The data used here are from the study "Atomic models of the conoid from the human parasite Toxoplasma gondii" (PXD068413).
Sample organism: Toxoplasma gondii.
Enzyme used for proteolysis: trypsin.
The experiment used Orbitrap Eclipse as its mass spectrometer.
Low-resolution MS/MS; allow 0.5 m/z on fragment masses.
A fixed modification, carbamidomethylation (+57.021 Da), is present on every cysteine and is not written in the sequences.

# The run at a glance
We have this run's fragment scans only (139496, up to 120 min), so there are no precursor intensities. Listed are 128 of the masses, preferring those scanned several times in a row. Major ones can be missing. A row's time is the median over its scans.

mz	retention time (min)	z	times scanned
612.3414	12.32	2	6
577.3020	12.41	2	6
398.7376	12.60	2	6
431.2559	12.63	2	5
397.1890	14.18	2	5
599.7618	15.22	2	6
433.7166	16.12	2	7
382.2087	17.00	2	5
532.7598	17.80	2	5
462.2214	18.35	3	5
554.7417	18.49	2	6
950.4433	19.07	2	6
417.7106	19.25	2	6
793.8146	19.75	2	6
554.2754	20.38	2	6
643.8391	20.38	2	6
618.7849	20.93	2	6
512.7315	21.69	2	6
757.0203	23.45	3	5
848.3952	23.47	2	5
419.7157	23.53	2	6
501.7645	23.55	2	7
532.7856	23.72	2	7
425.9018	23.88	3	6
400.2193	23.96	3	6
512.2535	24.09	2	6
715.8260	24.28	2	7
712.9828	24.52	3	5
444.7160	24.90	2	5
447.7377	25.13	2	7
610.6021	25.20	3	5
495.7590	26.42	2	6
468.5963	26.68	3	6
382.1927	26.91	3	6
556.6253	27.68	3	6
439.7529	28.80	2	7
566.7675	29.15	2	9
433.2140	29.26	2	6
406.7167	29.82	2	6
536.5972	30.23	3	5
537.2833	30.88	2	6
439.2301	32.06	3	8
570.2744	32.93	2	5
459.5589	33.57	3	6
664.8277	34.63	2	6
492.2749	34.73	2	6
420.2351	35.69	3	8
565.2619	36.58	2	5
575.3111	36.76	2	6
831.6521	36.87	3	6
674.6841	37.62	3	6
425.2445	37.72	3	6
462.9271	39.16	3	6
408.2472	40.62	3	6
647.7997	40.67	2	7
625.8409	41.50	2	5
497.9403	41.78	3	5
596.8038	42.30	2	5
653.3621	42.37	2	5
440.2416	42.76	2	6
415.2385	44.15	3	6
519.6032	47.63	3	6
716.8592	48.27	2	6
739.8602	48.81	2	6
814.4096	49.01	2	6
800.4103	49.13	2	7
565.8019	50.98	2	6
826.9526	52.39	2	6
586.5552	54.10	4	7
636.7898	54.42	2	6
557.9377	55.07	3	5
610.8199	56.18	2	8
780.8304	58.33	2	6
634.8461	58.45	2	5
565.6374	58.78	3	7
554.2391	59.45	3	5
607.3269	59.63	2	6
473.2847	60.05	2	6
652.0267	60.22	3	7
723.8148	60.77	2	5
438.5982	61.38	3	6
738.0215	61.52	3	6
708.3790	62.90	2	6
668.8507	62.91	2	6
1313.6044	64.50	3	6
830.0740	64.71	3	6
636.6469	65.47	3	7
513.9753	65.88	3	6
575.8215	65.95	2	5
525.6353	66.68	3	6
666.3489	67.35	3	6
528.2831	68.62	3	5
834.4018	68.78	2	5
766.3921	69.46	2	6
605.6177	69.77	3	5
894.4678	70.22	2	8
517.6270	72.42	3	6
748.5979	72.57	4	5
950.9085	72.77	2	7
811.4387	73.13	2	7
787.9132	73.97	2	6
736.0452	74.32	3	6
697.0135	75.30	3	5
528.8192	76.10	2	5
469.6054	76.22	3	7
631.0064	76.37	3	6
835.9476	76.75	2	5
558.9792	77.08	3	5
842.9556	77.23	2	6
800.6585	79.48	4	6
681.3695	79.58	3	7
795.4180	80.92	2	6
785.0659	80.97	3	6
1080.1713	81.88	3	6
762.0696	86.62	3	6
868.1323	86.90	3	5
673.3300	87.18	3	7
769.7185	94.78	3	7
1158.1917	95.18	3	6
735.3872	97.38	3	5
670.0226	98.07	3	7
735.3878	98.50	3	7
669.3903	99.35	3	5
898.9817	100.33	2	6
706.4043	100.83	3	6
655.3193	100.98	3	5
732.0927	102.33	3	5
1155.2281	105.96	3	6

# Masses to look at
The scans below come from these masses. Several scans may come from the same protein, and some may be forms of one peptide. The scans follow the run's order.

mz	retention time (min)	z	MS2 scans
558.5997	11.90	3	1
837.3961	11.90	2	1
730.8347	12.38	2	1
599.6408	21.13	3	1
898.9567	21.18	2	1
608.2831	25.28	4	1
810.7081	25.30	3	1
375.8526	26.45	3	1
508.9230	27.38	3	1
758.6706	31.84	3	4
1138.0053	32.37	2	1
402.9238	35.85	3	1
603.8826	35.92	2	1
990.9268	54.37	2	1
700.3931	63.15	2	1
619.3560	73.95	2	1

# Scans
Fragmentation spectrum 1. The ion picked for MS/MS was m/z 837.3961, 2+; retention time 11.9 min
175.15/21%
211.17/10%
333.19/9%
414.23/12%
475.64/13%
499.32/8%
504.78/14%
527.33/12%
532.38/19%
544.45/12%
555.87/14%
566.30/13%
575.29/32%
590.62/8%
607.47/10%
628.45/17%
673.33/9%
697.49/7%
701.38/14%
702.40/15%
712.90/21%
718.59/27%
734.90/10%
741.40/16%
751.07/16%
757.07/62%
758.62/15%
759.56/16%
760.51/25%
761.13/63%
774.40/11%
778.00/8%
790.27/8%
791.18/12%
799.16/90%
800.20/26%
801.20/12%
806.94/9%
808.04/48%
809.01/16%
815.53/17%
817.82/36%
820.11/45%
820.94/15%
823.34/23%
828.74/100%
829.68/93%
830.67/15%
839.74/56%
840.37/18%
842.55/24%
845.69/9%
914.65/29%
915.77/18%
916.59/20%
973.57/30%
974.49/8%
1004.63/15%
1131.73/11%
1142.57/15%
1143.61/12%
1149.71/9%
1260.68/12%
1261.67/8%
Interpretation: GRAETGEQSPEAQSAR
Probability: 0.99
Source protein: Uncharacterized protein (TGME49_220370, S8F8Q9)
What each peak is:
175.15/21% "y1"
211.17/10% "unassigned"
333.19/9% "y3"
414.23/12% "b4"
475.64/13% "unassigned"
499.32/8% "unassigned"
504.78/14% "unassigned"
527.33/12% "unassigned"
532.38/19% "y5"
544.45/12% "a6"
555.87/14% "unassigned"
566.30/13% "unassigned"
575.29/32% "unassigned"
590.62/8% "unassigned"
607.47/10% "b12(2+)"
628.45/17% "unassigned"
673.33/9% "a7"
697.49/7% "unassigned"
701.38/14% "b7"
702.40/15% "unassigned"
712.90/21% "unassigned"
718.59/27% "unassigned"
734.90/10% "unassigned"
741.40/16% "y7-NH3"
751.07/16% "unassigned"
757.07/62% "unassigned"
758.62/15% "unassigned"
759.56/16% "unassigned"
760.51/25% "unassigned"
761.13/63% "unassigned"
774.40/11% "unassigned"
778.00/8% "unassigned"
790.27/8% "unassigned"
791.18/12% "unassigned"
799.16/90% "unassigned"
800.20/26% "unassigned"
801.20/12% "unassigned"
806.94/9% "unassigned"
808.04/48% "unassigned"
809.01/16% "unassigned"
815.53/17% "unassigned"
817.82/36% "unassigned"
820.11/45% "unassigned"
820.94/15% "unassigned"
823.34/23% "unassigned"
828.74/100% "parent-H2O(2+)"
829.68/93% "unassigned"
830.67/15% "unassigned"
839.74/56% "unassigned"
840.37/18% "unassigned"
842.55/24% "unassigned"
845.69/9% "unassigned"
914.65/29% "unassigned"
915.77/18% "unassigned"
916.59/20% "b9"
973.57/30% "y9"
974.49/8% "y9 13C"
1004.63/15% "unassigned"
1131.73/11% "unassigned"
1142.57/15% "b11"
1143.61/12% "b11 13C"
1149.71/9% "unassigned"
1260.68/12% "y12"
1261.67/8% "y12 13C"

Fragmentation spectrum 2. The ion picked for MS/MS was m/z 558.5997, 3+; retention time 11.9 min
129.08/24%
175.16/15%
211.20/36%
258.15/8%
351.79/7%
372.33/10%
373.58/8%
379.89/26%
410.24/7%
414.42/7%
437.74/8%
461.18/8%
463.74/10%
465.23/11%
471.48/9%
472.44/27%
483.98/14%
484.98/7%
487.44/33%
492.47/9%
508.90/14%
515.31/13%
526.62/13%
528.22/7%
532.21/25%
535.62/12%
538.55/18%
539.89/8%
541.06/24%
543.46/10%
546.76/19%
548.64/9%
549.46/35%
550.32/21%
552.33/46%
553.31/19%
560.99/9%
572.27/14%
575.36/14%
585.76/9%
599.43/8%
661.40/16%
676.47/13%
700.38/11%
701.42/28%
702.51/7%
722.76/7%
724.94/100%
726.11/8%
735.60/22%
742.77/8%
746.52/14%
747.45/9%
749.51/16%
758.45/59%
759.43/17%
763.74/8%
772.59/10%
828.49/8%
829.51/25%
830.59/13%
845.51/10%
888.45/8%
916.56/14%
The same neutral mass as scan 1, at another charge and at about the same time. Shared peaks include that scan's b7, b9, y1 and y5.
Interpretation: GRAETGEQSPEAQSAR
Probability: 0.99
Source protein: Uncharacterized protein (TGME49_220370, S8F8Q9)
What each peak is:
129.08/24% "unassigned"
175.16/15% "y1"
211.20/36% "unassigned"
258.15/8% "b5(2+)"
351.79/7% "unassigned"
372.33/10% "unassigned"
373.58/8% "unassigned"
379.89/26% "y7(2+)"
410.24/7% "unassigned"
414.42/7% "unassigned"
437.74/8% "unassigned"
461.18/8% "y4"
463.74/10% "unassigned"
465.23/11% "unassigned"
471.48/9% "unassigned"
472.44/27% "unassigned"
483.98/14% "unassigned"
484.98/7% "unassigned"
487.44/33% "y9(2+)"
492.47/9% "unassigned"
508.90/14% "unassigned"
515.31/13% "b5"
526.62/13% "unassigned"
528.22/7% "unassigned"
532.21/25% "y5"
535.62/12% "unassigned"
538.55/18% "unassigned"
539.89/8% "y15(3+)"
541.06/24% "unassigned"
543.46/10% "unassigned"
546.76/19% "unassigned"
548.64/9% "unassigned"
549.46/35% "unassigned"
550.32/21% "unassigned"
552.33/46% "unassigned"
553.31/19% "unassigned"
560.99/9% "unassigned"
572.27/14% "unassigned"
575.36/14% "unassigned"
585.76/9% "unassigned"
599.43/8% "unassigned"
661.40/16% "y6"
676.47/13% "unassigned"
700.38/11% "unassigned"
701.42/28% "b7"
702.51/7% "b7 13C"
722.76/7% "unassigned"
724.94/100% "unassigned"
726.11/8% "unassigned"
735.60/22% "unassigned"
742.77/8% "unassigned"
746.52/14% "unassigned"
747.45/9% "unassigned"
749.51/16% "unassigned"
758.45/59% "y7"
759.43/17% "y7 13C"
763.74/8% "unassigned"
772.59/10% "unassigned"
828.49/8% "y8-NH3"
829.51/25% "b8"
830.59/13% "b8 13C"
845.51/10% "y8"
888.45/8% "unassigned"
916.56/14% "b9"

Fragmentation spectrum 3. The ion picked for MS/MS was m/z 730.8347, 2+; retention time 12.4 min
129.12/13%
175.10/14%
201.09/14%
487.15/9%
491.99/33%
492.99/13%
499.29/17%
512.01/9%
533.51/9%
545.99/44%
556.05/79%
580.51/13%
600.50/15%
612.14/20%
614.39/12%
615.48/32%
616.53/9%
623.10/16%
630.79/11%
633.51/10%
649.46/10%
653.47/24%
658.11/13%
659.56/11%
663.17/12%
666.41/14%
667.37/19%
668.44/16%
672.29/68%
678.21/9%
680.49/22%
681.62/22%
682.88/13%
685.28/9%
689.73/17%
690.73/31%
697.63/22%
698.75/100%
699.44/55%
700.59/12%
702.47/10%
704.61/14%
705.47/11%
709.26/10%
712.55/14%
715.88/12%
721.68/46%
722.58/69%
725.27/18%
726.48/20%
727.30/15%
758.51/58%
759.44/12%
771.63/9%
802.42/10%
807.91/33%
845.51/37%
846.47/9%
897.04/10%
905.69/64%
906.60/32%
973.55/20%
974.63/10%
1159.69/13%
Compared with scan 2, this peptide measures about 213.12 Da lighter. Shared peaks include scan 2's y1, y7 and y8.
Interpretation: AETGEQSPEAQSAR
Probability: 0.90
Source protein: Uncharacterized protein (TGME49_220370, S8F8Q9)
What each peak is:
129.12/13% "unassigned"
175.10/14% "y1"
201.09/14% "b2"
487.15/9% "unassigned"
491.99/33% "unassigned"
492.99/13% "unassigned"
499.29/17% "unassigned"
512.01/9% "unassigned"
533.51/9% "unassigned"
545.99/44% "unassigned"
556.05/79% "unassigned"
580.51/13% "y11(2+)"
600.50/15% "unassigned"
612.14/20% "unassigned"
614.39/12% "unassigned"
615.48/32% "unassigned"
616.53/9% "unassigned"
623.10/16% "unassigned"
630.79/11% "unassigned"
633.51/10% "unassigned"
649.46/10% "unassigned"
653.47/24% "unassigned"
658.11/13% "unassigned"
659.56/11% "unassigned"
663.17/12% "unassigned"
666.41/14% "unassigned"
667.37/19% "unassigned"
668.44/16% "unassigned"
672.29/68% "unassigned"
678.21/9% "unassigned"
680.49/22% "unassigned"
681.62/22% "unassigned"
682.88/13% "unassigned"
685.28/9% "b7-H2O"
689.73/17% "unassigned"
690.73/31% "unassigned"
697.63/22% "unassigned"
698.75/100% "unassigned"
699.44/55% "unassigned"
700.59/12% "unassigned"
702.47/10% "unassigned"
704.61/14% "unassigned"
705.47/11% "unassigned"
709.26/10% "unassigned"
712.55/14% "unassigned"
715.88/12% "unassigned"
721.68/46% "parent-H2O(2+)"
722.58/69% "unassigned"
725.27/18% "unassigned"
726.48/20% "unassigned"
727.30/15% "unassigned"
758.51/58% "y7"
759.44/12% "y7 13C"
771.63/9% "unassigned"
802.42/10% "unassigned"
807.91/33% "unassigned"
845.51/37% "y8"
846.47/9% "y8 13C"
897.04/10% "unassigned"
905.69/64% "unassigned"
906.60/32% "unassigned"
973.55/20% "y9"
974.63/10% "y9 13C"
1159.69/13% "y11"

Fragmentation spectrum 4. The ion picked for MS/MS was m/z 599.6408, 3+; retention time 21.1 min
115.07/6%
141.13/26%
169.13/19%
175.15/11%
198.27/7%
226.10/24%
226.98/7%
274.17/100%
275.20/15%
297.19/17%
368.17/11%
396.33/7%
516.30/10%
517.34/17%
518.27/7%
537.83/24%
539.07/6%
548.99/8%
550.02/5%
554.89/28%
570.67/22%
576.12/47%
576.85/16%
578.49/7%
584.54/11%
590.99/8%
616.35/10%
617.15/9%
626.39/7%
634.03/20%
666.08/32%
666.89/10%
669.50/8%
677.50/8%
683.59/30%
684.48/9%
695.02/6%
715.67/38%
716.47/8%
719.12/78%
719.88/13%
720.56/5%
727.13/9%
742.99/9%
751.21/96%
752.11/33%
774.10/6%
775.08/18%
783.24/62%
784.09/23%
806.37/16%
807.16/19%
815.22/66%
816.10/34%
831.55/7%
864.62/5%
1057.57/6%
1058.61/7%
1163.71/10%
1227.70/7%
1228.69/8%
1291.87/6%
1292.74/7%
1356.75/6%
Interpretation: APQAVVRPQM(ox)ADQDVR
Probability: 0.99
Source protein: Uncharacterized protein (TGME49_220370, S8F8Q9)
What each peak is:
115.07/6% "unassigned"
141.13/26% "a2"
169.13/19% "b2"
175.15/11% "y1"
198.27/7% "unassigned"
226.10/24% "unassigned"
226.98/7% "unassigned"
274.17/100% "y2"
275.20/15% "unassigned"
297.19/17% "b3"
368.17/11% "b4"
396.33/7% "unassigned"
516.30/10% "unassigned"
517.34/17% "y4"
518.27/7% "y4 13C"
537.83/24% "unassigned"
539.07/6% "unassigned"
548.99/8% "unassigned"
550.02/5% "unassigned"
554.89/28% "unassigned"
570.67/22% "unassigned"
576.12/47% "y15(3+)"
576.85/16% "unassigned"
578.49/7% "unassigned"
584.54/11% "unassigned"
590.99/8% "unassigned"
616.35/10% "y10(2+)"
617.15/9% "unassigned"
626.39/7% "unassigned"
634.03/20% "unassigned"
666.08/32% "y11(2+)"
666.89/10% "unassigned"
669.50/8% "unassigned"
677.50/8% "unassigned"
683.59/30% "unassigned"
684.48/9% "unassigned"
695.02/6% "unassigned"
715.67/38% "y12(2+)"
716.47/8% "unassigned"
719.12/78% "unassigned"
719.88/13% "unassigned"
720.56/5% "unassigned"
727.13/9% "unassigned"
742.99/9% "unassigned"
751.21/96% "y13(2+)"
752.11/33% "unassigned"
774.10/6% "unassigned"
775.08/18% "unassigned"
783.24/62% "unassigned"
784.09/23% "unassigned"
806.37/16% "unassigned"
807.16/19% "unassigned"
815.22/66% "y14(2+)"
816.10/34% "unassigned"
831.55/7% "unassigned"
864.62/5% "unassigned"
1057.57/6% "y9-H2O"
1058.61/7% "unassigned"
1163.71/10% "unassigned"
1227.70/7% "unassigned"
1228.69/8% "unassigned"
1291.87/6% "unassigned"
1292.74/7% "unassigned"
1356.75/6% "unassigned"

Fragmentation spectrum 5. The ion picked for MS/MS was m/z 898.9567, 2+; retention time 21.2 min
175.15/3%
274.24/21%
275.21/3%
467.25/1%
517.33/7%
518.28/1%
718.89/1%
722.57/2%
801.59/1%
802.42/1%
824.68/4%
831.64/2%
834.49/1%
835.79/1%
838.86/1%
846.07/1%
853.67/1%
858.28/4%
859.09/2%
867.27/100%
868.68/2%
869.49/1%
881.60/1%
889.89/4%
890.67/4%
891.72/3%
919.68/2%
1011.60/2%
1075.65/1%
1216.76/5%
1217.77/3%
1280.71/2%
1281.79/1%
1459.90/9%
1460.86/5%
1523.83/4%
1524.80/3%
Same neutral mass as scan 4, in a different charge state and at about the same time. The peaks in common include scan 4's y1, y2 and y4.
Interpretation: APQAVVRPQM(ox)ADQDVR
Probability: 0.90
Source protein: Uncharacterized protein (TGME49_220370, S8F8Q9)
What each peak is:
175.15/3% "y1"
274.24/21% "y2"
275.21/3% "unassigned"
467.25/1% "unassigned"
517.33/7% "y4"
518.28/1% "y4 13C"
718.89/1% "unassigned"
722.57/2% "unassigned"
801.59/1% "unassigned"
802.42/1% "unassigned"
824.68/4% "unassigned"
831.64/2% "unassigned"
834.49/1% "unassigned"
835.79/1% "unassigned"
838.86/1% "unassigned"
846.07/1% "unassigned"
853.67/1% "unassigned"
858.28/4% "unassigned"
859.09/2% "unassigned"
867.27/100% "unassigned"
868.68/2% "unassigned"
869.49/1% "unassigned"
881.60/1% "unassigned"
889.89/4% "parent-H2O(2+)"
890.67/4% "unassigned"
891.72/3% "unassigned"
919.68/2% "unassigned"
1011.60/2% "unassigned"
1075.65/1% "unassigned"
1216.76/5% "unassigned"
1217.77/3% "unassigned"
1280.71/2% "b12"
1281.79/1% "b12 13C"
1459.90/9% "unassigned"
1460.86/5% "unassigned"
1523.83/4% "b14"
1524.80/3% "b14 13C"

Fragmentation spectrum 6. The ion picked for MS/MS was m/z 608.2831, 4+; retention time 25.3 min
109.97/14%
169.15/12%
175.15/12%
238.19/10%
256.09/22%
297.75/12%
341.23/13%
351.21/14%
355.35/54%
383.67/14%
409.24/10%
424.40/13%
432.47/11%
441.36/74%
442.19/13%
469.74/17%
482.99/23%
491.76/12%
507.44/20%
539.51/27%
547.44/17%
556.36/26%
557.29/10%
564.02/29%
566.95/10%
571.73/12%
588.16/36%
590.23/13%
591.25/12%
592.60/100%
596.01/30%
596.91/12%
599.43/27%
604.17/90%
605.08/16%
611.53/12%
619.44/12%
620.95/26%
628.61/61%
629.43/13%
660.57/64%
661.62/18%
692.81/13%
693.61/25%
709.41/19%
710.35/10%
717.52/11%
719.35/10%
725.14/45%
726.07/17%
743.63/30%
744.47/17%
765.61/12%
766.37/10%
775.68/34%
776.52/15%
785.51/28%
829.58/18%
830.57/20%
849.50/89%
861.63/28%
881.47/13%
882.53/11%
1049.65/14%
Interpretation: HRDQGDGDTEELTELQQM(ox)RR
Probability: 0.99
Source protein: Uncharacterized protein (TGME49_220370, S8F8Q9)
What each peak is:
109.97/14% "unassigned"
169.15/12% "unassigned"
175.15/12% "y1"
238.19/10% "unassigned"
256.09/22% "unassigned"
297.75/12% "b5(2+)"
341.23/13% "unassigned"
351.21/14% "unassigned"
355.35/54% "b6(2+)"
383.67/14% "b7(2+)"
409.24/10% "b3"
424.40/13% "y6(2+)"
432.47/11% "unassigned"
441.36/74% "b8(2+)"
442.19/13% "unassigned"
469.74/17% "unassigned"
482.99/23% "unassigned"
491.76/12% "b9(2+)"
507.44/20% "unassigned"
539.51/27% "y8(2+)"
547.44/17% "b10-H2O(2+)"
556.36/26% "b10(2+)"
557.29/10% "unassigned"
564.02/29% "unassigned"
566.95/10% "unassigned"
571.73/12% "unassigned"
588.16/36% "y4-H2O"
590.23/13% "unassigned"
591.25/12% "unassigned"
592.60/100% "unassigned"
596.01/30% "y9(2+)"
596.91/12% "unassigned"
599.43/27% "unassigned"
604.17/90% "parent-H2O(4+)"
605.08/16% "unassigned"
611.53/12% "unassigned"
619.44/12% "unassigned"
620.95/26% "b11(2+)"
628.61/61% "unassigned"
629.43/13% "unassigned"
660.57/64% "y10(2+)"
661.62/18% "unassigned"
692.81/13% "unassigned"
693.61/25% "unassigned"
709.41/19% "b6"
710.35/10% "b6 13C"
717.52/11% "unassigned"
719.35/10% "unassigned"
725.14/45% "y11(2+)"
726.07/17% "unassigned"
743.63/30% "unassigned"
744.47/17% "unassigned"
765.61/12% "unassigned"
766.37/10% "unassigned"
775.68/34% "y12(2+)"
776.52/15% "unassigned"
785.51/28% "unassigned"
829.58/18% "unassigned"
830.57/20% "unassigned"
849.50/89% "unassigned"
861.63/28% "y14(2+)"
881.47/13% "b8"
882.53/11% "unassigned"
1049.65/14% "unassigned"

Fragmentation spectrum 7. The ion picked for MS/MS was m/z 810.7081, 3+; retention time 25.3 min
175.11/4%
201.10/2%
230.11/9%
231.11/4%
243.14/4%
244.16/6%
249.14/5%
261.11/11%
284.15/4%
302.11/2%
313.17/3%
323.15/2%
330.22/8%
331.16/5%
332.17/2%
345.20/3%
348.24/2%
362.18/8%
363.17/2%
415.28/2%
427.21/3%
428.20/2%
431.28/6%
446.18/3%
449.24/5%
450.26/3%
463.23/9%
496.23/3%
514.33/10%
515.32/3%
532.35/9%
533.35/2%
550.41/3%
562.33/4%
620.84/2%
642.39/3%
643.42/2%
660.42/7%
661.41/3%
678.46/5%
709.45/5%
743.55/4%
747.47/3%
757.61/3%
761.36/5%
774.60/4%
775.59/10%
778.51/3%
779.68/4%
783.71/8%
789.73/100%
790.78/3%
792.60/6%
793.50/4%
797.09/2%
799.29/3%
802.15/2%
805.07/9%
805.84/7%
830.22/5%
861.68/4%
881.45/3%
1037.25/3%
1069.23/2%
Same neutral mass as scan 6, in a different charge state and at about the same time. The peaks in common include scan 6's b8, b11(2+), y1, y10(2+) and y12(2+).
Interpretation: HRDQGDGDTEELTELQQM(ox)RR
Probability: 0.90
Source protein: Uncharacterized protein (TGME49_220370, S8F8Q9)
What each peak is:
175.11/4% "y1"
201.10/2% "unassigned"
230.11/9% "unassigned"
231.11/4% "unassigned"
243.14/4% "unassigned"
244.16/6% "unassigned"
249.14/5% "unassigned"
261.11/11% "unassigned"
284.15/4% "unassigned"
302.11/2% "unassigned"
313.17/3% "unassigned"
323.15/2% "unassigned"
330.22/8% "unassigned"
331.16/5% "unassigned"
332.17/2% "unassigned"
345.20/3% "unassigned"
348.24/2% "unassigned"
362.18/8% "unassigned"
363.17/2% "unassigned"
415.28/2% "unassigned"
427.21/3% "unassigned"
428.20/2% "unassigned"
431.28/6% "unassigned"
446.18/3% "unassigned"
449.24/5% "unassigned"
450.26/3% "unassigned"
463.23/9% "unassigned"
496.23/3% "unassigned"
514.33/10% "unassigned"
515.32/3% "unassigned"
532.35/9% "unassigned"
533.35/2% "unassigned"
550.41/3% "unassigned"
562.33/4% "unassigned"
620.84/2% "b11(2+)"
642.39/3% "unassigned"
643.42/2% "unassigned"
660.42/7% "y10(2+)"
661.41/3% "unassigned"
678.46/5% "unassigned"
709.45/5% "unassigned"
743.55/4% "unassigned"
747.47/3% "unassigned"
757.61/3% "unassigned"
761.36/5% "unassigned"
774.60/4% "unassigned"
775.59/10% "y12(2+)"
778.51/3% "unassigned"
779.68/4% "unassigned"
783.71/8% "unassigned"
789.73/100% "unassigned"
790.78/3% "unassigned"
792.60/6% "unassigned"
793.50/4% "unassigned"
797.09/2% "unassigned"
799.29/3% "unassigned"
802.15/2% "unassigned"
805.07/9% "parent-H2O(3+)"
805.84/7% "unassigned"
830.22/5% "unassigned"
861.68/4% "unassigned"
881.45/3% "b8"
1037.25/3% "unassigned"
1069.23/2% "unassigned"

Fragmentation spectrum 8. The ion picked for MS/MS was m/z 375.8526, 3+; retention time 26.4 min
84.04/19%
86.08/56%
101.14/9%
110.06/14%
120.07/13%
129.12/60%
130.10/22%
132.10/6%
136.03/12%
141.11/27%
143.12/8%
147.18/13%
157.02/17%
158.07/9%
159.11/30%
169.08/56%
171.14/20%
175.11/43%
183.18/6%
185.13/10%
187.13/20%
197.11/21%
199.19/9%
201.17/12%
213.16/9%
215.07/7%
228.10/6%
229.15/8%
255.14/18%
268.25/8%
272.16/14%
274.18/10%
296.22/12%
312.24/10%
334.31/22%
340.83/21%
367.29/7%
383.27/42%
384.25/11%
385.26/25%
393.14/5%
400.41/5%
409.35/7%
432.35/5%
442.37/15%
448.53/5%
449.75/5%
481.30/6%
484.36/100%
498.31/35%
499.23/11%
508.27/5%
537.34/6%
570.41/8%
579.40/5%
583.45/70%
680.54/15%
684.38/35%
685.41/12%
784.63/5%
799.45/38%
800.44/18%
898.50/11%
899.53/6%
Interpretation: AGVVDWDAHR
Probability: 0.99
Source protein: Uncharacterized protein (TGME49_220370, S8F8Q9)
What each peak is:
84.04/19% "unassigned"
86.08/56% "unassigned"
101.14/9% "a2"
110.06/14% "immonium H"
120.07/13% "unassigned"
129.12/60% "b2"
130.10/22% "unassigned"
132.10/6% "unassigned"
136.03/12% "unassigned"
141.11/27% "unassigned"
143.12/8% "unassigned"
147.18/13% "unassigned"
157.02/17% "unassigned"
158.07/9% "unassigned"
159.11/30% "immonium W"
169.08/56% "unassigned"
171.14/20% "unassigned"
175.11/43% "y1"
183.18/6% "unassigned"
185.13/10% "unassigned"
187.13/20% "unassigned"
197.11/21% "unassigned"
199.19/9% "unassigned"
201.17/12% "unassigned"
213.16/9% "unassigned"
215.07/7% "unassigned"
228.10/6% "b3"
229.15/8% "unassigned"
255.14/18% "unassigned"
268.25/8% "unassigned"
272.16/14% "unassigned"
274.18/10% "unassigned"
296.22/12% "unassigned"
312.24/10% "y2"
334.31/22% "unassigned"
340.83/21% "unassigned"
367.29/7% "unassigned"
383.27/42% "y3"
384.25/11% "y3 13C"
385.26/25% "unassigned"
393.14/5% "unassigned"
400.41/5% "y6(2+)"
409.35/7% "unassigned"
432.35/5% "unassigned"
442.37/15% "b5"
448.53/5% "unassigned"
449.75/5% "y7(2+)"
481.30/6% "y4-NH3"
484.36/100% "unassigned"
498.31/35% "y4"
499.23/11% "unassigned"
508.27/5% "unassigned"
537.34/6% "unassigned"
570.41/8% "unassigned"
579.40/5% "unassigned"
583.45/70% "unassigned"
680.54/15% "unassigned"
684.38/35% "y5"
685.41/12% "y5 13C"
784.63/5% "unassigned"
799.45/38% "y6"
800.44/18% "y6 13C"
898.50/11% "y7"
899.53/6% "y7 13C"

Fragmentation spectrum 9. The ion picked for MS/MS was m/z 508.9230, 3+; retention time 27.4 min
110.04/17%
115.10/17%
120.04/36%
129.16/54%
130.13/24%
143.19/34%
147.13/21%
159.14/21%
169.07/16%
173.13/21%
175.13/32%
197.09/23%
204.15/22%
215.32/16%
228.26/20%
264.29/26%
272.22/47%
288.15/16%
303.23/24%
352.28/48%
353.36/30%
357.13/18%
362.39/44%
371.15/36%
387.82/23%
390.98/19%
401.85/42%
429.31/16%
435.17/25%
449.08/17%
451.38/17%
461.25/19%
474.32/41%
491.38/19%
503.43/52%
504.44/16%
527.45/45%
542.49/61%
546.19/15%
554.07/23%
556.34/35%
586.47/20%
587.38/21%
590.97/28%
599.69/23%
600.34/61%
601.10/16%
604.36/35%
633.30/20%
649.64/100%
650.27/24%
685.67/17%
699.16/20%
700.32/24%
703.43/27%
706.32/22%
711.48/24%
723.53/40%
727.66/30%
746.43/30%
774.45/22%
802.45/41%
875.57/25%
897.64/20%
Relative to scan 8, the neutral mass is about 399.21 Da heavier. Recurring here: scan 8's b2 and b3. Shifted by that mass, divided by the ion's charge: scan 8's y2 to 711.48 (y6 here), y4 to 897.64 (y8 here), y6(2+) to 599.69 (y10(2+) here), y7(2+) to 649.64 (y11(2+) here).
Interpretation: AGVVDWDAHRDVGK
Probability: 0.99
Source protein: Uncharacterized protein (TGME49_220370, S8F8Q9)
What each peak is:
110.04/17% "immonium H"
115.10/17% "unassigned"
120.04/36% "unassigned"
129.16/54% "b2"
130.13/24% "unassigned"
143.19/34% "unassigned"
147.13/21% "y1"
159.14/21% "immonium W"
169.07/16% "unassigned"
173.13/21% "unassigned"
175.13/32% "unassigned"
197.09/23% "unassigned"
204.15/22% "y2"
215.32/16% "unassigned"
228.26/20% "b3"
264.29/26% "unassigned"
272.22/47% "unassigned"
288.15/16% "unassigned"
303.23/24% "y3"
352.28/48% "unassigned"
353.36/30% "unassigned"
357.13/18% "unassigned"
362.39/44% "unassigned"
371.15/36% "unassigned"
387.82/23% "unassigned"
390.98/19% "unassigned"
401.85/42% "unassigned"
429.31/16% "unassigned"
435.17/25% "unassigned"
449.08/17% "unassigned"
451.38/17% "unassigned"
461.25/19% "unassigned"
474.32/41% "unassigned"
491.38/19% "unassigned"
503.43/52% "unassigned"
504.44/16% "unassigned"
527.45/45% "unassigned"
542.49/61% "y9(2+)"
546.19/15% "unassigned"
554.07/23% "unassigned"
556.34/35% "unassigned"
586.47/20% "unassigned"
587.38/21% "unassigned"
590.97/28% "unassigned"
599.69/23% "y10(2+)"
600.34/61% "unassigned"
601.10/16% "unassigned"
604.36/35% "unassigned"
633.30/20% "unassigned"
649.64/100% "y11(2+)"
650.27/24% "unassigned"
685.67/17% "unassigned"
699.16/20% "y12(2+)"
700.32/24% "unassigned"
703.43/27% "unassigned"
706.32/22% "unassigned"
711.48/24% "y6"
723.53/40% "unassigned"
727.66/30% "y13(2+)"
746.43/30% "unassigned"
774.45/22% "unassigned"
802.45/41% "unassigned"
875.57/25% "unassigned"
897.64/20% "y8"

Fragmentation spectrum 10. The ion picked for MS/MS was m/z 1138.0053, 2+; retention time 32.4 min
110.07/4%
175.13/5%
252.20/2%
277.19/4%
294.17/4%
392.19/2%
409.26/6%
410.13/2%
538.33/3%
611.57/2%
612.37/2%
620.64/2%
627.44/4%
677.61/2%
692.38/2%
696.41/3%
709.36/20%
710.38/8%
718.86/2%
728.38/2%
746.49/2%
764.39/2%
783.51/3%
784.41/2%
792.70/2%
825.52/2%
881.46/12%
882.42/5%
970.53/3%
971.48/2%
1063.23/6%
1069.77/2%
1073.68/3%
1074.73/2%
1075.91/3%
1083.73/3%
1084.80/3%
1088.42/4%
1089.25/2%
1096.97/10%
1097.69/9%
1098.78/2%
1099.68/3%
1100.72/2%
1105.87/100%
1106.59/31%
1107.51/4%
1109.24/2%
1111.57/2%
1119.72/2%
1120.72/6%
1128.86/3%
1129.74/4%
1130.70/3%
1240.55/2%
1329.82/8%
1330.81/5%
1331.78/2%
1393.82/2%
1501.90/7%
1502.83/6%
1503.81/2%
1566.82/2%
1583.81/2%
Interpretation: HRDQGDGDTEELTELQQM(ox)R via the M+1 peak
Probability: 0.95
Source protein: Uncharacterized protein (TGME49_220370, S8F8Q9)
What each peak is:
110.07/4% "unassigned"
175.13/5% "y1"
252.20/2% "unassigned"
277.19/4% "b2-NH3"
294.17/4% "b2"
392.19/2% "b3-NH3"
409.26/6% "b3"
410.13/2% "b3 13C"
538.33/3% "unassigned"
611.57/2% "unassigned"
612.37/2% "unassigned"
620.64/2% "unassigned"
627.44/4% "unassigned"
677.61/2% "unassigned"
692.38/2% "b6-NH3"
696.41/3% "unassigned"
709.36/20% "b6"
710.38/8% "b6 13C"
718.86/2% "unassigned"
728.38/2% "unassigned"
746.49/2% "unassigned"
764.39/2% "unassigned"
783.51/3% "unassigned"
784.41/2% "unassigned"
792.70/2% "unassigned"
825.52/2% "unassigned"
881.46/12% "b8"
882.42/5% "b8 13C"
970.53/3% "unassigned"
971.48/2% "unassigned"
1063.23/6% "unassigned"
1069.77/2% "unassigned"
1073.68/3% "unassigned"
1074.73/2% "unassigned"
1075.91/3% "unassigned"
1083.73/3% "unassigned"
1084.80/3% "unassigned"
1088.42/4% "unassigned"
1089.25/2% "unassigned"
1096.97/10% "unassigned"
1097.69/9% "unassigned"
1098.78/2% "unassigned"
1099.68/3% "unassigned"
1100.72/2% "unassigned"
1105.87/100% "unassigned"
1106.59/31% "unassigned"
1107.51/4% "unassigned"
1109.24/2% "unassigned"
1111.57/2% "b10"
1119.72/2% "unassigned"
1120.72/6% "unassigned"
1128.86/3% "unassigned"
1129.74/4% "unassigned"
1130.70/3% "unassigned"
1240.55/2% "b11"
1329.82/8% "unassigned"
1330.81/5% "unassigned"
1331.78/2% "unassigned"
1393.82/2% "unassigned"
1501.90/7% "unassigned"
1502.83/6% "unassigned"
1503.81/2% "unassigned"
1566.82/2% "b14-NH3"
1583.81/2% "b14"

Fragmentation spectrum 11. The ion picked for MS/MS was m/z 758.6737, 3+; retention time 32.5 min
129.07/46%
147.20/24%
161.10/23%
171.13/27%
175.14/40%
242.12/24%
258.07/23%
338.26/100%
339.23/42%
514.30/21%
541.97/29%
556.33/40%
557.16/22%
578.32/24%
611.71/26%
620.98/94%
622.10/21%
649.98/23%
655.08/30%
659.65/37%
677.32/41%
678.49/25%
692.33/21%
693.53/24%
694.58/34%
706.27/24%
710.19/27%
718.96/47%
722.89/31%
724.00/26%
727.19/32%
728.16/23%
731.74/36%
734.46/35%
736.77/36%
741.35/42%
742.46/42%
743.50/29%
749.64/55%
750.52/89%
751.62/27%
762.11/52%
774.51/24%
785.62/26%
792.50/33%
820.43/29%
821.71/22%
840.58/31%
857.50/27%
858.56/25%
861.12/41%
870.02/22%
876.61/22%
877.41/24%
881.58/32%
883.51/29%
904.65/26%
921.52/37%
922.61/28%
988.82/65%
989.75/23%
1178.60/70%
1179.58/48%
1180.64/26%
Relative to scan 6, this peptide measures about 156.10 Da lighter. Shared peaks include scan 6's b10(2+), b11(2+) and y1.
Interpretation: HRDQGDGDTEELTELQQM(ox)R
Probability: 0.99
Source protein: Uncharacterized protein (TGME49_220370, S8F8Q9)
What each peak is:
129.07/46% "unassigned"
147.20/24% "unassigned"
161.10/23% "unassigned"
171.13/27% "unassigned"
175.14/40% "y1"
242.12/24% "unassigned"
258.07/23% "unassigned"
338.26/100% "unassigned"
339.23/42% "unassigned"
514.30/21% "unassigned"
541.97/29% "unassigned"
556.33/40% "b10(2+)"
557.16/22% "unassigned"
578.32/24% "y4"
611.71/26% "b11-H2O(2+)"
620.98/94% "b11(2+)"
622.10/21% "unassigned"
649.98/23% "unassigned"
655.08/30% "unassigned"
659.65/37% "unassigned"
677.32/41% "b12(2+)"
678.49/25% "unassigned"
692.33/21% "b6-NH3"
693.53/24% "unassigned"
694.58/34% "unassigned"
706.27/24% "unassigned"
710.19/27% "unassigned"
718.96/47% "b13-H2O(2+)"
722.89/31% "unassigned"
724.00/26% "unassigned"
727.19/32% "unassigned"
728.16/23% "unassigned"
731.74/36% "unassigned"
734.46/35% "unassigned"
736.77/36% "unassigned"
741.35/42% "unassigned"
742.46/42% "unassigned"
743.50/29% "unassigned"
749.64/55% "unassigned"
750.52/89% "unassigned"
751.62/27% "unassigned"
762.11/52% "unassigned"
774.51/24% "y13-H2O(2+)"
785.62/26% "unassigned"
792.50/33% "b14(2+)"
820.43/29% "y6"
821.71/22% "unassigned"
840.58/31% "unassigned"
857.50/27% "unassigned"
858.56/25% "unassigned"
861.12/41% "unassigned"
870.02/22% "unassigned"
876.61/22% "unassigned"
877.41/24% "unassigned"
881.58/32% "unassigned"
883.51/29% "unassigned"
904.65/26% "unassigned"
921.52/37% "y7"
922.61/28% "unassigned"
988.82/65% "unassigned"
989.75/23% "unassigned"
1178.60/70% "unassigned"
1179.58/48% "unassigned"
1180.64/26% "unassigned"

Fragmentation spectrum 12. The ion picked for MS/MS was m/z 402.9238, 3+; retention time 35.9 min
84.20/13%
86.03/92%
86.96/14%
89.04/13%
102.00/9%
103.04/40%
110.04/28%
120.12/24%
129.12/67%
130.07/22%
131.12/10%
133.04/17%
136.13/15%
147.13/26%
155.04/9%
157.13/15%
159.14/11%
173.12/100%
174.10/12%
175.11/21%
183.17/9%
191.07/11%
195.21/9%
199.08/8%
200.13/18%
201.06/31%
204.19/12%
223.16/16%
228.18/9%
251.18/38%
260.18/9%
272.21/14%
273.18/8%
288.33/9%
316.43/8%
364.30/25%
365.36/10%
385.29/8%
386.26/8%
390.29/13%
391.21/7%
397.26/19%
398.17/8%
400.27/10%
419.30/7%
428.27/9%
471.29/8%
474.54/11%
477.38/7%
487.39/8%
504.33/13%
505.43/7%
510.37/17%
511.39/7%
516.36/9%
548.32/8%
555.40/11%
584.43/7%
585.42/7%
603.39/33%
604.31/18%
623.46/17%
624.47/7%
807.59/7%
Interpretation: AKAEALLLHLK
Probability: 0.99
Source protein: Uncharacterized protein (TGME49_220370, S8F8Q9)
What each peak is:
84.20/13% "unassigned"
86.03/92% "immonium L/I"
86.96/14% "unassigned"
89.04/13% "unassigned"
102.00/9% "unassigned"
103.04/40% "unassigned"
110.04/28% "immonium H"
120.12/24% "unassigned"
129.12/67% "y1-H2O"
130.07/22% "unassigned"
131.12/10% "unassigned"
133.04/17% "unassigned"
136.13/15% "b3(2+)"
147.13/26% "y1"
155.04/9% "unassigned"
157.13/15% "unassigned"
159.14/11% "unassigned"
173.12/100% "unassigned"
174.10/12% "unassigned"
175.11/21% "unassigned"
183.17/9% "b2-NH3"
191.07/11% "unassigned"
195.21/9% "unassigned"
199.08/8% "y3(2+)"
200.13/18% "b2"
201.06/31% "b4(2+)"
204.19/12% "unassigned"
223.16/16% "unassigned"
228.18/9% "unassigned"
251.18/38% "unassigned"
260.18/9% "y2"
272.21/14% "unassigned"
273.18/8% "unassigned"
288.33/9% "unassigned"
316.43/8% "unassigned"
364.30/25% "unassigned"
365.36/10% "unassigned"
385.29/8% "unassigned"
386.26/8% "unassigned"
390.29/13% "unassigned"
391.21/7% "unassigned"
397.26/19% "y3"
398.17/8% "unassigned"
400.27/10% "b4"
419.30/7% "unassigned"
428.27/9% "unassigned"
471.29/8% "b5"
474.54/11% "b9(2+)"
477.38/7% "unassigned"
487.39/8% "unassigned"
504.33/13% "y9(2+)"
505.43/7% "unassigned"
510.37/17% "y4"
511.39/7% "y4 13C"
516.36/9% "unassigned"
548.32/8% "unassigned"
555.40/11% "unassigned"
584.43/7% "b6"
585.42/7% "unassigned"
603.39/33% "unassigned"
604.31/18% "unassigned"
623.46/17% "y5"
624.47/7% "y5 13C"
807.59/7% "y7"

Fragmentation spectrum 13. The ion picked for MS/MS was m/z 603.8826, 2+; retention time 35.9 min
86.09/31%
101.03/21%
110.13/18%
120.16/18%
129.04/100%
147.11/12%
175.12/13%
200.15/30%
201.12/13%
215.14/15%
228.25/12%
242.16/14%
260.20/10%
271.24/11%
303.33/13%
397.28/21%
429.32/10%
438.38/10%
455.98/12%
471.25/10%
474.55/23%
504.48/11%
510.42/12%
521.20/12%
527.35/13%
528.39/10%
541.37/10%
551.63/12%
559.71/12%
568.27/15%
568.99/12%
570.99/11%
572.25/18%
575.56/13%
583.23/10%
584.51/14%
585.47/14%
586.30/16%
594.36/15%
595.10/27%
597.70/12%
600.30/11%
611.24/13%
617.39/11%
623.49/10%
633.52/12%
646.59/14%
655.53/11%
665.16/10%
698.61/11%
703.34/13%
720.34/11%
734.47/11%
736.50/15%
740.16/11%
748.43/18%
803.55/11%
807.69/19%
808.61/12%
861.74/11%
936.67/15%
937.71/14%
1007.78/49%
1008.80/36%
The same neutral mass as scan 12, in a different charge state and at about the same time. The peaks in common include that scan's b6, y1, y2, y3, y4, y5, y7 and y9(2+).
Interpretation: AKAEALLLHLK
Probability: 0.99
Source protein: Uncharacterized protein (TGME49_220370, S8F8Q9)
What each peak is:
86.09/31% "immonium L/I"
101.03/21% "unassigned"
110.13/18% "immonium H"
120.16/18% "unassigned"
129.04/100% "y1-H2O"
147.11/12% "y1"
175.12/13% "unassigned"
200.15/30% "b2"
201.12/13% "unassigned"
215.14/15% "unassigned"
228.25/12% "unassigned"
242.16/14% "y2-H2O"
260.20/10% "y2"
271.24/11% "b3"
303.33/13% "unassigned"
397.28/21% "y3"
429.32/10% "unassigned"
438.38/10% "unassigned"
455.98/12% "unassigned"
471.25/10% "b5"
474.55/23% "unassigned"
504.48/11% "y9(2+)"
510.42/12% "y4"
521.20/12% "unassigned"
527.35/13% "unassigned"
528.39/10% "unassigned"
541.37/10% "unassigned"
551.63/12% "unassigned"
559.71/12% "unassigned"
568.27/15% "unassigned"
568.99/12% "unassigned"
570.99/11% "unassigned"
572.25/18% "unassigned"
575.56/13% "unassigned"
583.23/10% "unassigned"
584.51/14% "b6"
585.47/14% "unassigned"
586.30/16% "unassigned"
594.36/15% "unassigned"
595.10/27% "parent-H2O(2+)"
597.70/12% "unassigned"
600.30/11% "unassigned"
611.24/13% "unassigned"
617.39/11% "unassigned"
623.49/10% "y5"
633.52/12% "unassigned"
646.59/14% "unassigned"
655.53/11% "unassigned"
665.16/10% "unassigned"
698.61/11% "unassigned"
703.34/13% "unassigned"
720.34/11% "unassigned"
734.47/11% "unassigned"
736.50/15% "y6"
740.16/11% "unassigned"
748.43/18% "unassigned"
803.55/11% "unassigned"
807.69/19% "y7"
808.61/12% "y7 13C"
861.74/11% "unassigned"
936.67/15% "y8"
937.71/14% "unassigned"
1007.78/49% "y9"
1008.80/36% "y9 13C"

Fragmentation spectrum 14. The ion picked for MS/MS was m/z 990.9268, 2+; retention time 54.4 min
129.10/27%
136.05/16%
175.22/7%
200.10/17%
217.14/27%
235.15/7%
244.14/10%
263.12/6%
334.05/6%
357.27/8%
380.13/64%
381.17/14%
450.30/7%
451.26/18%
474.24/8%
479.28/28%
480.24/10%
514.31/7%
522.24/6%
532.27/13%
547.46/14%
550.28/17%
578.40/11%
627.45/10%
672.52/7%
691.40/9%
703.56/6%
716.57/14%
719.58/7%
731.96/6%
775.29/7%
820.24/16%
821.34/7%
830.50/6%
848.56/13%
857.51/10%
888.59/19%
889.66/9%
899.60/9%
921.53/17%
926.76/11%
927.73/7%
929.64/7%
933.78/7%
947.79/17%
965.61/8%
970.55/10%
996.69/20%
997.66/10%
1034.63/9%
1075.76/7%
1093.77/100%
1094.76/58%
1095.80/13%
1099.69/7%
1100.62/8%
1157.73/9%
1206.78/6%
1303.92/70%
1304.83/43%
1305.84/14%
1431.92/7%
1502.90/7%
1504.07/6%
Compared with scan 11, this peptide measures about 293.16 Da lighter. Shared peaks include that scan's y1, y4, y6 and y7.
Interpretation: DQGDGDTEELTELQQM(ox)R
Probability: 0.90
Source protein: Uncharacterized protein (TGME49_220370, S8F8Q9)
What each peak is:
129.10/27% "unassigned"
136.05/16% "unassigned"
175.22/7% "y1"
200.10/17% "unassigned"
217.14/27% "unassigned"
235.15/7% "unassigned"
244.14/10% "b2"
263.12/6% "unassigned"
334.05/6% "unassigned"
357.27/8% "unassigned"
380.13/64% "unassigned"
381.17/14% "unassigned"
450.30/7% "y3"
451.26/18% "unassigned"
474.24/8% "unassigned"
479.28/28% "unassigned"
480.24/10% "unassigned"
514.31/7% "unassigned"
522.24/6% "unassigned"
532.27/13% "unassigned"
547.46/14% "unassigned"
550.28/17% "unassigned"
578.40/11% "y4"
627.45/10% "unassigned"
672.52/7% "b7-NH3"
691.40/9% "y5"
703.56/6% "unassigned"
716.57/14% "unassigned"
719.58/7% "unassigned"
731.96/6% "unassigned"
775.29/7% "unassigned"
820.24/16% "y6"
821.34/7% "y6 13C"
830.50/6% "unassigned"
848.56/13% "unassigned"
857.51/10% "unassigned"
888.59/19% "unassigned"
889.66/9% "unassigned"
899.60/9% "unassigned"
921.53/17% "y7"
926.76/11% "unassigned"
927.73/7% "unassigned"
929.64/7% "unassigned"
933.78/7% "y16(2+)"
947.79/17% "unassigned"
965.61/8% "unassigned"
970.55/10% "unassigned"
996.69/20% "unassigned"
997.66/10% "unassigned"
1034.63/9% "y8"
1075.76/7% "unassigned"
1093.77/100% "unassigned"
1094.76/58% "unassigned"
1095.80/13% "unassigned"
1099.69/7% "unassigned"
1100.62/8% "unassigned"
1157.73/9% "unassigned"
1206.78/6% "unassigned"
1303.92/70% "unassigned"
1304.83/43% "unassigned"
1305.84/14% "unassigned"
1431.92/7% "unassigned"
1502.90/7% "unassigned"
1504.07/6% "unassigned"

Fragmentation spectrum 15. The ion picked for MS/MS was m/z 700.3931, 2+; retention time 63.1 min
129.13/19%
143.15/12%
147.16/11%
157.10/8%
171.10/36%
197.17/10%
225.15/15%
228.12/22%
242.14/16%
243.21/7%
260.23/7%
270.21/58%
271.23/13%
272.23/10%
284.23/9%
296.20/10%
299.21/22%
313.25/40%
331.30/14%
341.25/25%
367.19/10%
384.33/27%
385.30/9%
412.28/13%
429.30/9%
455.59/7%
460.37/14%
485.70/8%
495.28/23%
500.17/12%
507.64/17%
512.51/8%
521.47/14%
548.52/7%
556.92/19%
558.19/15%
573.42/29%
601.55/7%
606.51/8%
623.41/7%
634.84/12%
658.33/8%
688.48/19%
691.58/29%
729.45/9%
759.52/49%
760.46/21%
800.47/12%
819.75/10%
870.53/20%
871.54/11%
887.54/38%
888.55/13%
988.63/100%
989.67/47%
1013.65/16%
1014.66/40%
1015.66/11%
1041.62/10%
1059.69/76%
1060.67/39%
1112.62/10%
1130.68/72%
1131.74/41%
Interpretation: LGVAATQADLEALK
Probability: 0.99
Source protein: Uncharacterized protein (TGME49_220370, S8F8Q9)
What each peak is:
129.13/19% "y1-H2O"
143.15/12% "a2"
147.16/11% "y1"
157.10/8% "unassigned"
171.10/36% "b2"
197.17/10% "unassigned"
225.15/15% "unassigned"
228.12/22% "unassigned"
242.14/16% "unassigned"
243.21/7% "unassigned"
260.23/7% "y2"
270.21/58% "b3"
271.23/13% "unassigned"
272.23/10% "unassigned"
284.23/9% "unassigned"
296.20/10% "unassigned"
299.21/22% "unassigned"
313.25/40% "y3-H2O or a4"
331.30/14% "y3"
341.25/25% "b4"
367.19/10% "unassigned"
384.33/27% "a5"
385.30/9% "unassigned"
412.28/13% "b5"
429.30/9% "unassigned"
455.59/7% "unassigned"
460.37/14% "y4"
485.70/8% "unassigned"
495.28/23% "unassigned"
500.17/12% "unassigned"
507.64/17% "unassigned"
512.51/8% "unassigned"
521.47/14% "unassigned"
548.52/7% "unassigned"
556.92/19% "unassigned"
558.19/15% "unassigned"
573.42/29% "y5"
601.55/7% "unassigned"
606.51/8% "y12-H2O(2+)"
623.41/7% "b7-H2O"
634.84/12% "unassigned"
658.33/8% "unassigned"
688.48/19% "y6"
691.58/29% "parent-H2O(2+)"
729.45/9% "unassigned"
759.52/49% "y7"
760.46/21% "y7 13C"
800.47/12% "unassigned"
819.75/10% "unassigned"
870.53/20% "y8-NH3"
871.54/11% "y8-NH3 13C"
887.54/38% "y8"
888.55/13% "y8 13C"
988.63/100% "y9"
989.67/47% "y9 13C"
1013.65/16% "unassigned"
1014.66/40% "unassigned"
1015.66/11% "unassigned"
1041.62/10% "y10-H2O or a11"
1059.69/76% "y10"
1060.67/39% "y10 13C"
1112.62/10% "y11-H2O or a12"
1130.68/72% "y11"
1131.74/41% "y11 13C"

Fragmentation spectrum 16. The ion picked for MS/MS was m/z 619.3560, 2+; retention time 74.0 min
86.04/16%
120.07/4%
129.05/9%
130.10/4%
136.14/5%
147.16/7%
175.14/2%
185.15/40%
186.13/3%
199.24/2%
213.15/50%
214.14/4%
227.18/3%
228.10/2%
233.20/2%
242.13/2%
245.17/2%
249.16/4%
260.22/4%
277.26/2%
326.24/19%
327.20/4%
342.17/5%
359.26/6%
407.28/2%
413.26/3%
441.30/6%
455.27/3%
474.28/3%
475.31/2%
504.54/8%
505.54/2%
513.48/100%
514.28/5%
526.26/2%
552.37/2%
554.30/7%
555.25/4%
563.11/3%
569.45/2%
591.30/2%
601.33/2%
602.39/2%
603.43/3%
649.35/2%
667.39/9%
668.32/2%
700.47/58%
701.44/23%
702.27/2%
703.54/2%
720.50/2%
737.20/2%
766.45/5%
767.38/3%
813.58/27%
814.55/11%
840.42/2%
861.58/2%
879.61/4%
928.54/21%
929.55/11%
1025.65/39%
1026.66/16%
Interpretation: LVPDLPEDVLK
Probability: 0.99
Source protein: Uncharacterized protein (TGME49_220370, S8F8Q9)
What each peak is:
86.04/16% "unassigned"
120.07/4% "unassigned"
129.05/9% "y1-H2O"
130.10/4% "unassigned"
136.14/5% "unassigned"
147.16/7% "y1"
175.14/2% "unassigned"
185.15/40% "a2"
186.13/3% "unassigned"
199.24/2% "unassigned"
213.15/50% "b2"
214.14/4% "unassigned"
227.18/3% "unassigned"
228.10/2% "unassigned"
233.20/2% "unassigned"
242.13/2% "y2-H2O"
245.17/2% "unassigned"
249.16/4% "unassigned"
260.22/4% "y2"
277.26/2% "unassigned"
326.24/19% "unassigned"
327.20/4% "unassigned"
342.17/5% "unassigned"
359.26/6% "y3"
407.28/2% "unassigned"
413.26/3% "unassigned"
441.30/6% "unassigned"
455.27/3% "unassigned"
474.28/3% "y4"
475.31/2% "unassigned"
504.54/8% "y9-H2O(2+)"
505.54/2% "unassigned"
513.48/100% "y9(2+)"
514.28/5% "unassigned"
526.26/2% "unassigned"
552.37/2% "unassigned"
554.30/7% "unassigned"
555.25/4% "unassigned"
563.11/3% "unassigned"
569.45/2% "unassigned"
591.30/2% "unassigned"
601.33/2% "unassigned"
602.39/2% "unassigned"
603.43/3% "y5"
649.35/2% "unassigned"
667.39/9% "unassigned"
668.32/2% "unassigned"
700.47/58% "y6"
701.44/23% "y6 13C"
702.27/2% "unassigned"
703.54/2% "unassigned"
720.50/2% "unassigned"
737.20/2% "unassigned"
766.45/5% "unassigned"
767.38/3% "unassigned"
813.58/27% "y7"
814.55/11% "y7 13C"
840.42/2% "unassigned"
861.58/2% "b8-H2O"
879.61/4% "b8"
928.54/21% "y8"
929.55/11% "y8 13C"
1025.65/39% "y9"
1026.66/16% "y9 13C"

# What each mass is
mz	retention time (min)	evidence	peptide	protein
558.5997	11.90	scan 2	GRAETGEQSPEAQSAR	Uncharacterized protein (S8F8Q9)
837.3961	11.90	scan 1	GRAETGEQSPEAQSAR	Uncharacterized protein (S8F8Q9)
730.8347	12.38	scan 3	AETGEQSPEAQSAR	Uncharacterized protein (S8F8Q9)
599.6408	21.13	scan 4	APQAVVRPQM(ox)ADQDVR	Uncharacterized protein (S8F8Q9)
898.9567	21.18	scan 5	APQAVVRPQM(ox)ADQDVR	Uncharacterized protein (S8F8Q9)
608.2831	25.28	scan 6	HRDQGDGDTEELTELQQM(ox)RR	Uncharacterized protein (S8F8Q9)
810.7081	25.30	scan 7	HRDQGDGDTEELTELQQM(ox)RR	Uncharacterized protein (S8F8Q9)
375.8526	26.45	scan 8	AGVVDWDAHR	Uncharacterized protein (S8F8Q9)
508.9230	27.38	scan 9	AGVVDWDAHRDVGK	Uncharacterized protein (S8F8Q9)
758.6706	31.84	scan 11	HRDQGDGDTEELTELQQM(ox)R	Uncharacterized protein (S8F8Q9)
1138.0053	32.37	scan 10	HRDQGDGDTEELTELQQM(ox)R via the M+1 peak	Uncharacterized protein (S8F8Q9)
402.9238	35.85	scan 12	AKAEALLLHLK	Uncharacterized protein (S8F8Q9)
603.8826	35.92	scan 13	AKAEALLLHLK	Uncharacterized protein (S8F8Q9)
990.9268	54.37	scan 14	DQGDGDTEELTELQQM(ox)R	Uncharacterized protein (S8F8Q9)
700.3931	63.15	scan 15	LGVAATQADLEALK	Uncharacterized protein (S8F8Q9)
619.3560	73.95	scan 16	LVPDLPEDVLK	Uncharacterized protein (S8F8Q9)

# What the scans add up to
- Scans 1, 2, 3, 4, 5, 6, 7, 8, 9, 10, 11, 12, 13, 14, 15 and 16: 11 peptides of Uncharacterized protein (TGME49_220370, S8F8Q9). These scans cover residues 1001-1011, 1039-1054, 1075-1088, 1124-1139 and 1142-1186 of its 1207 residues.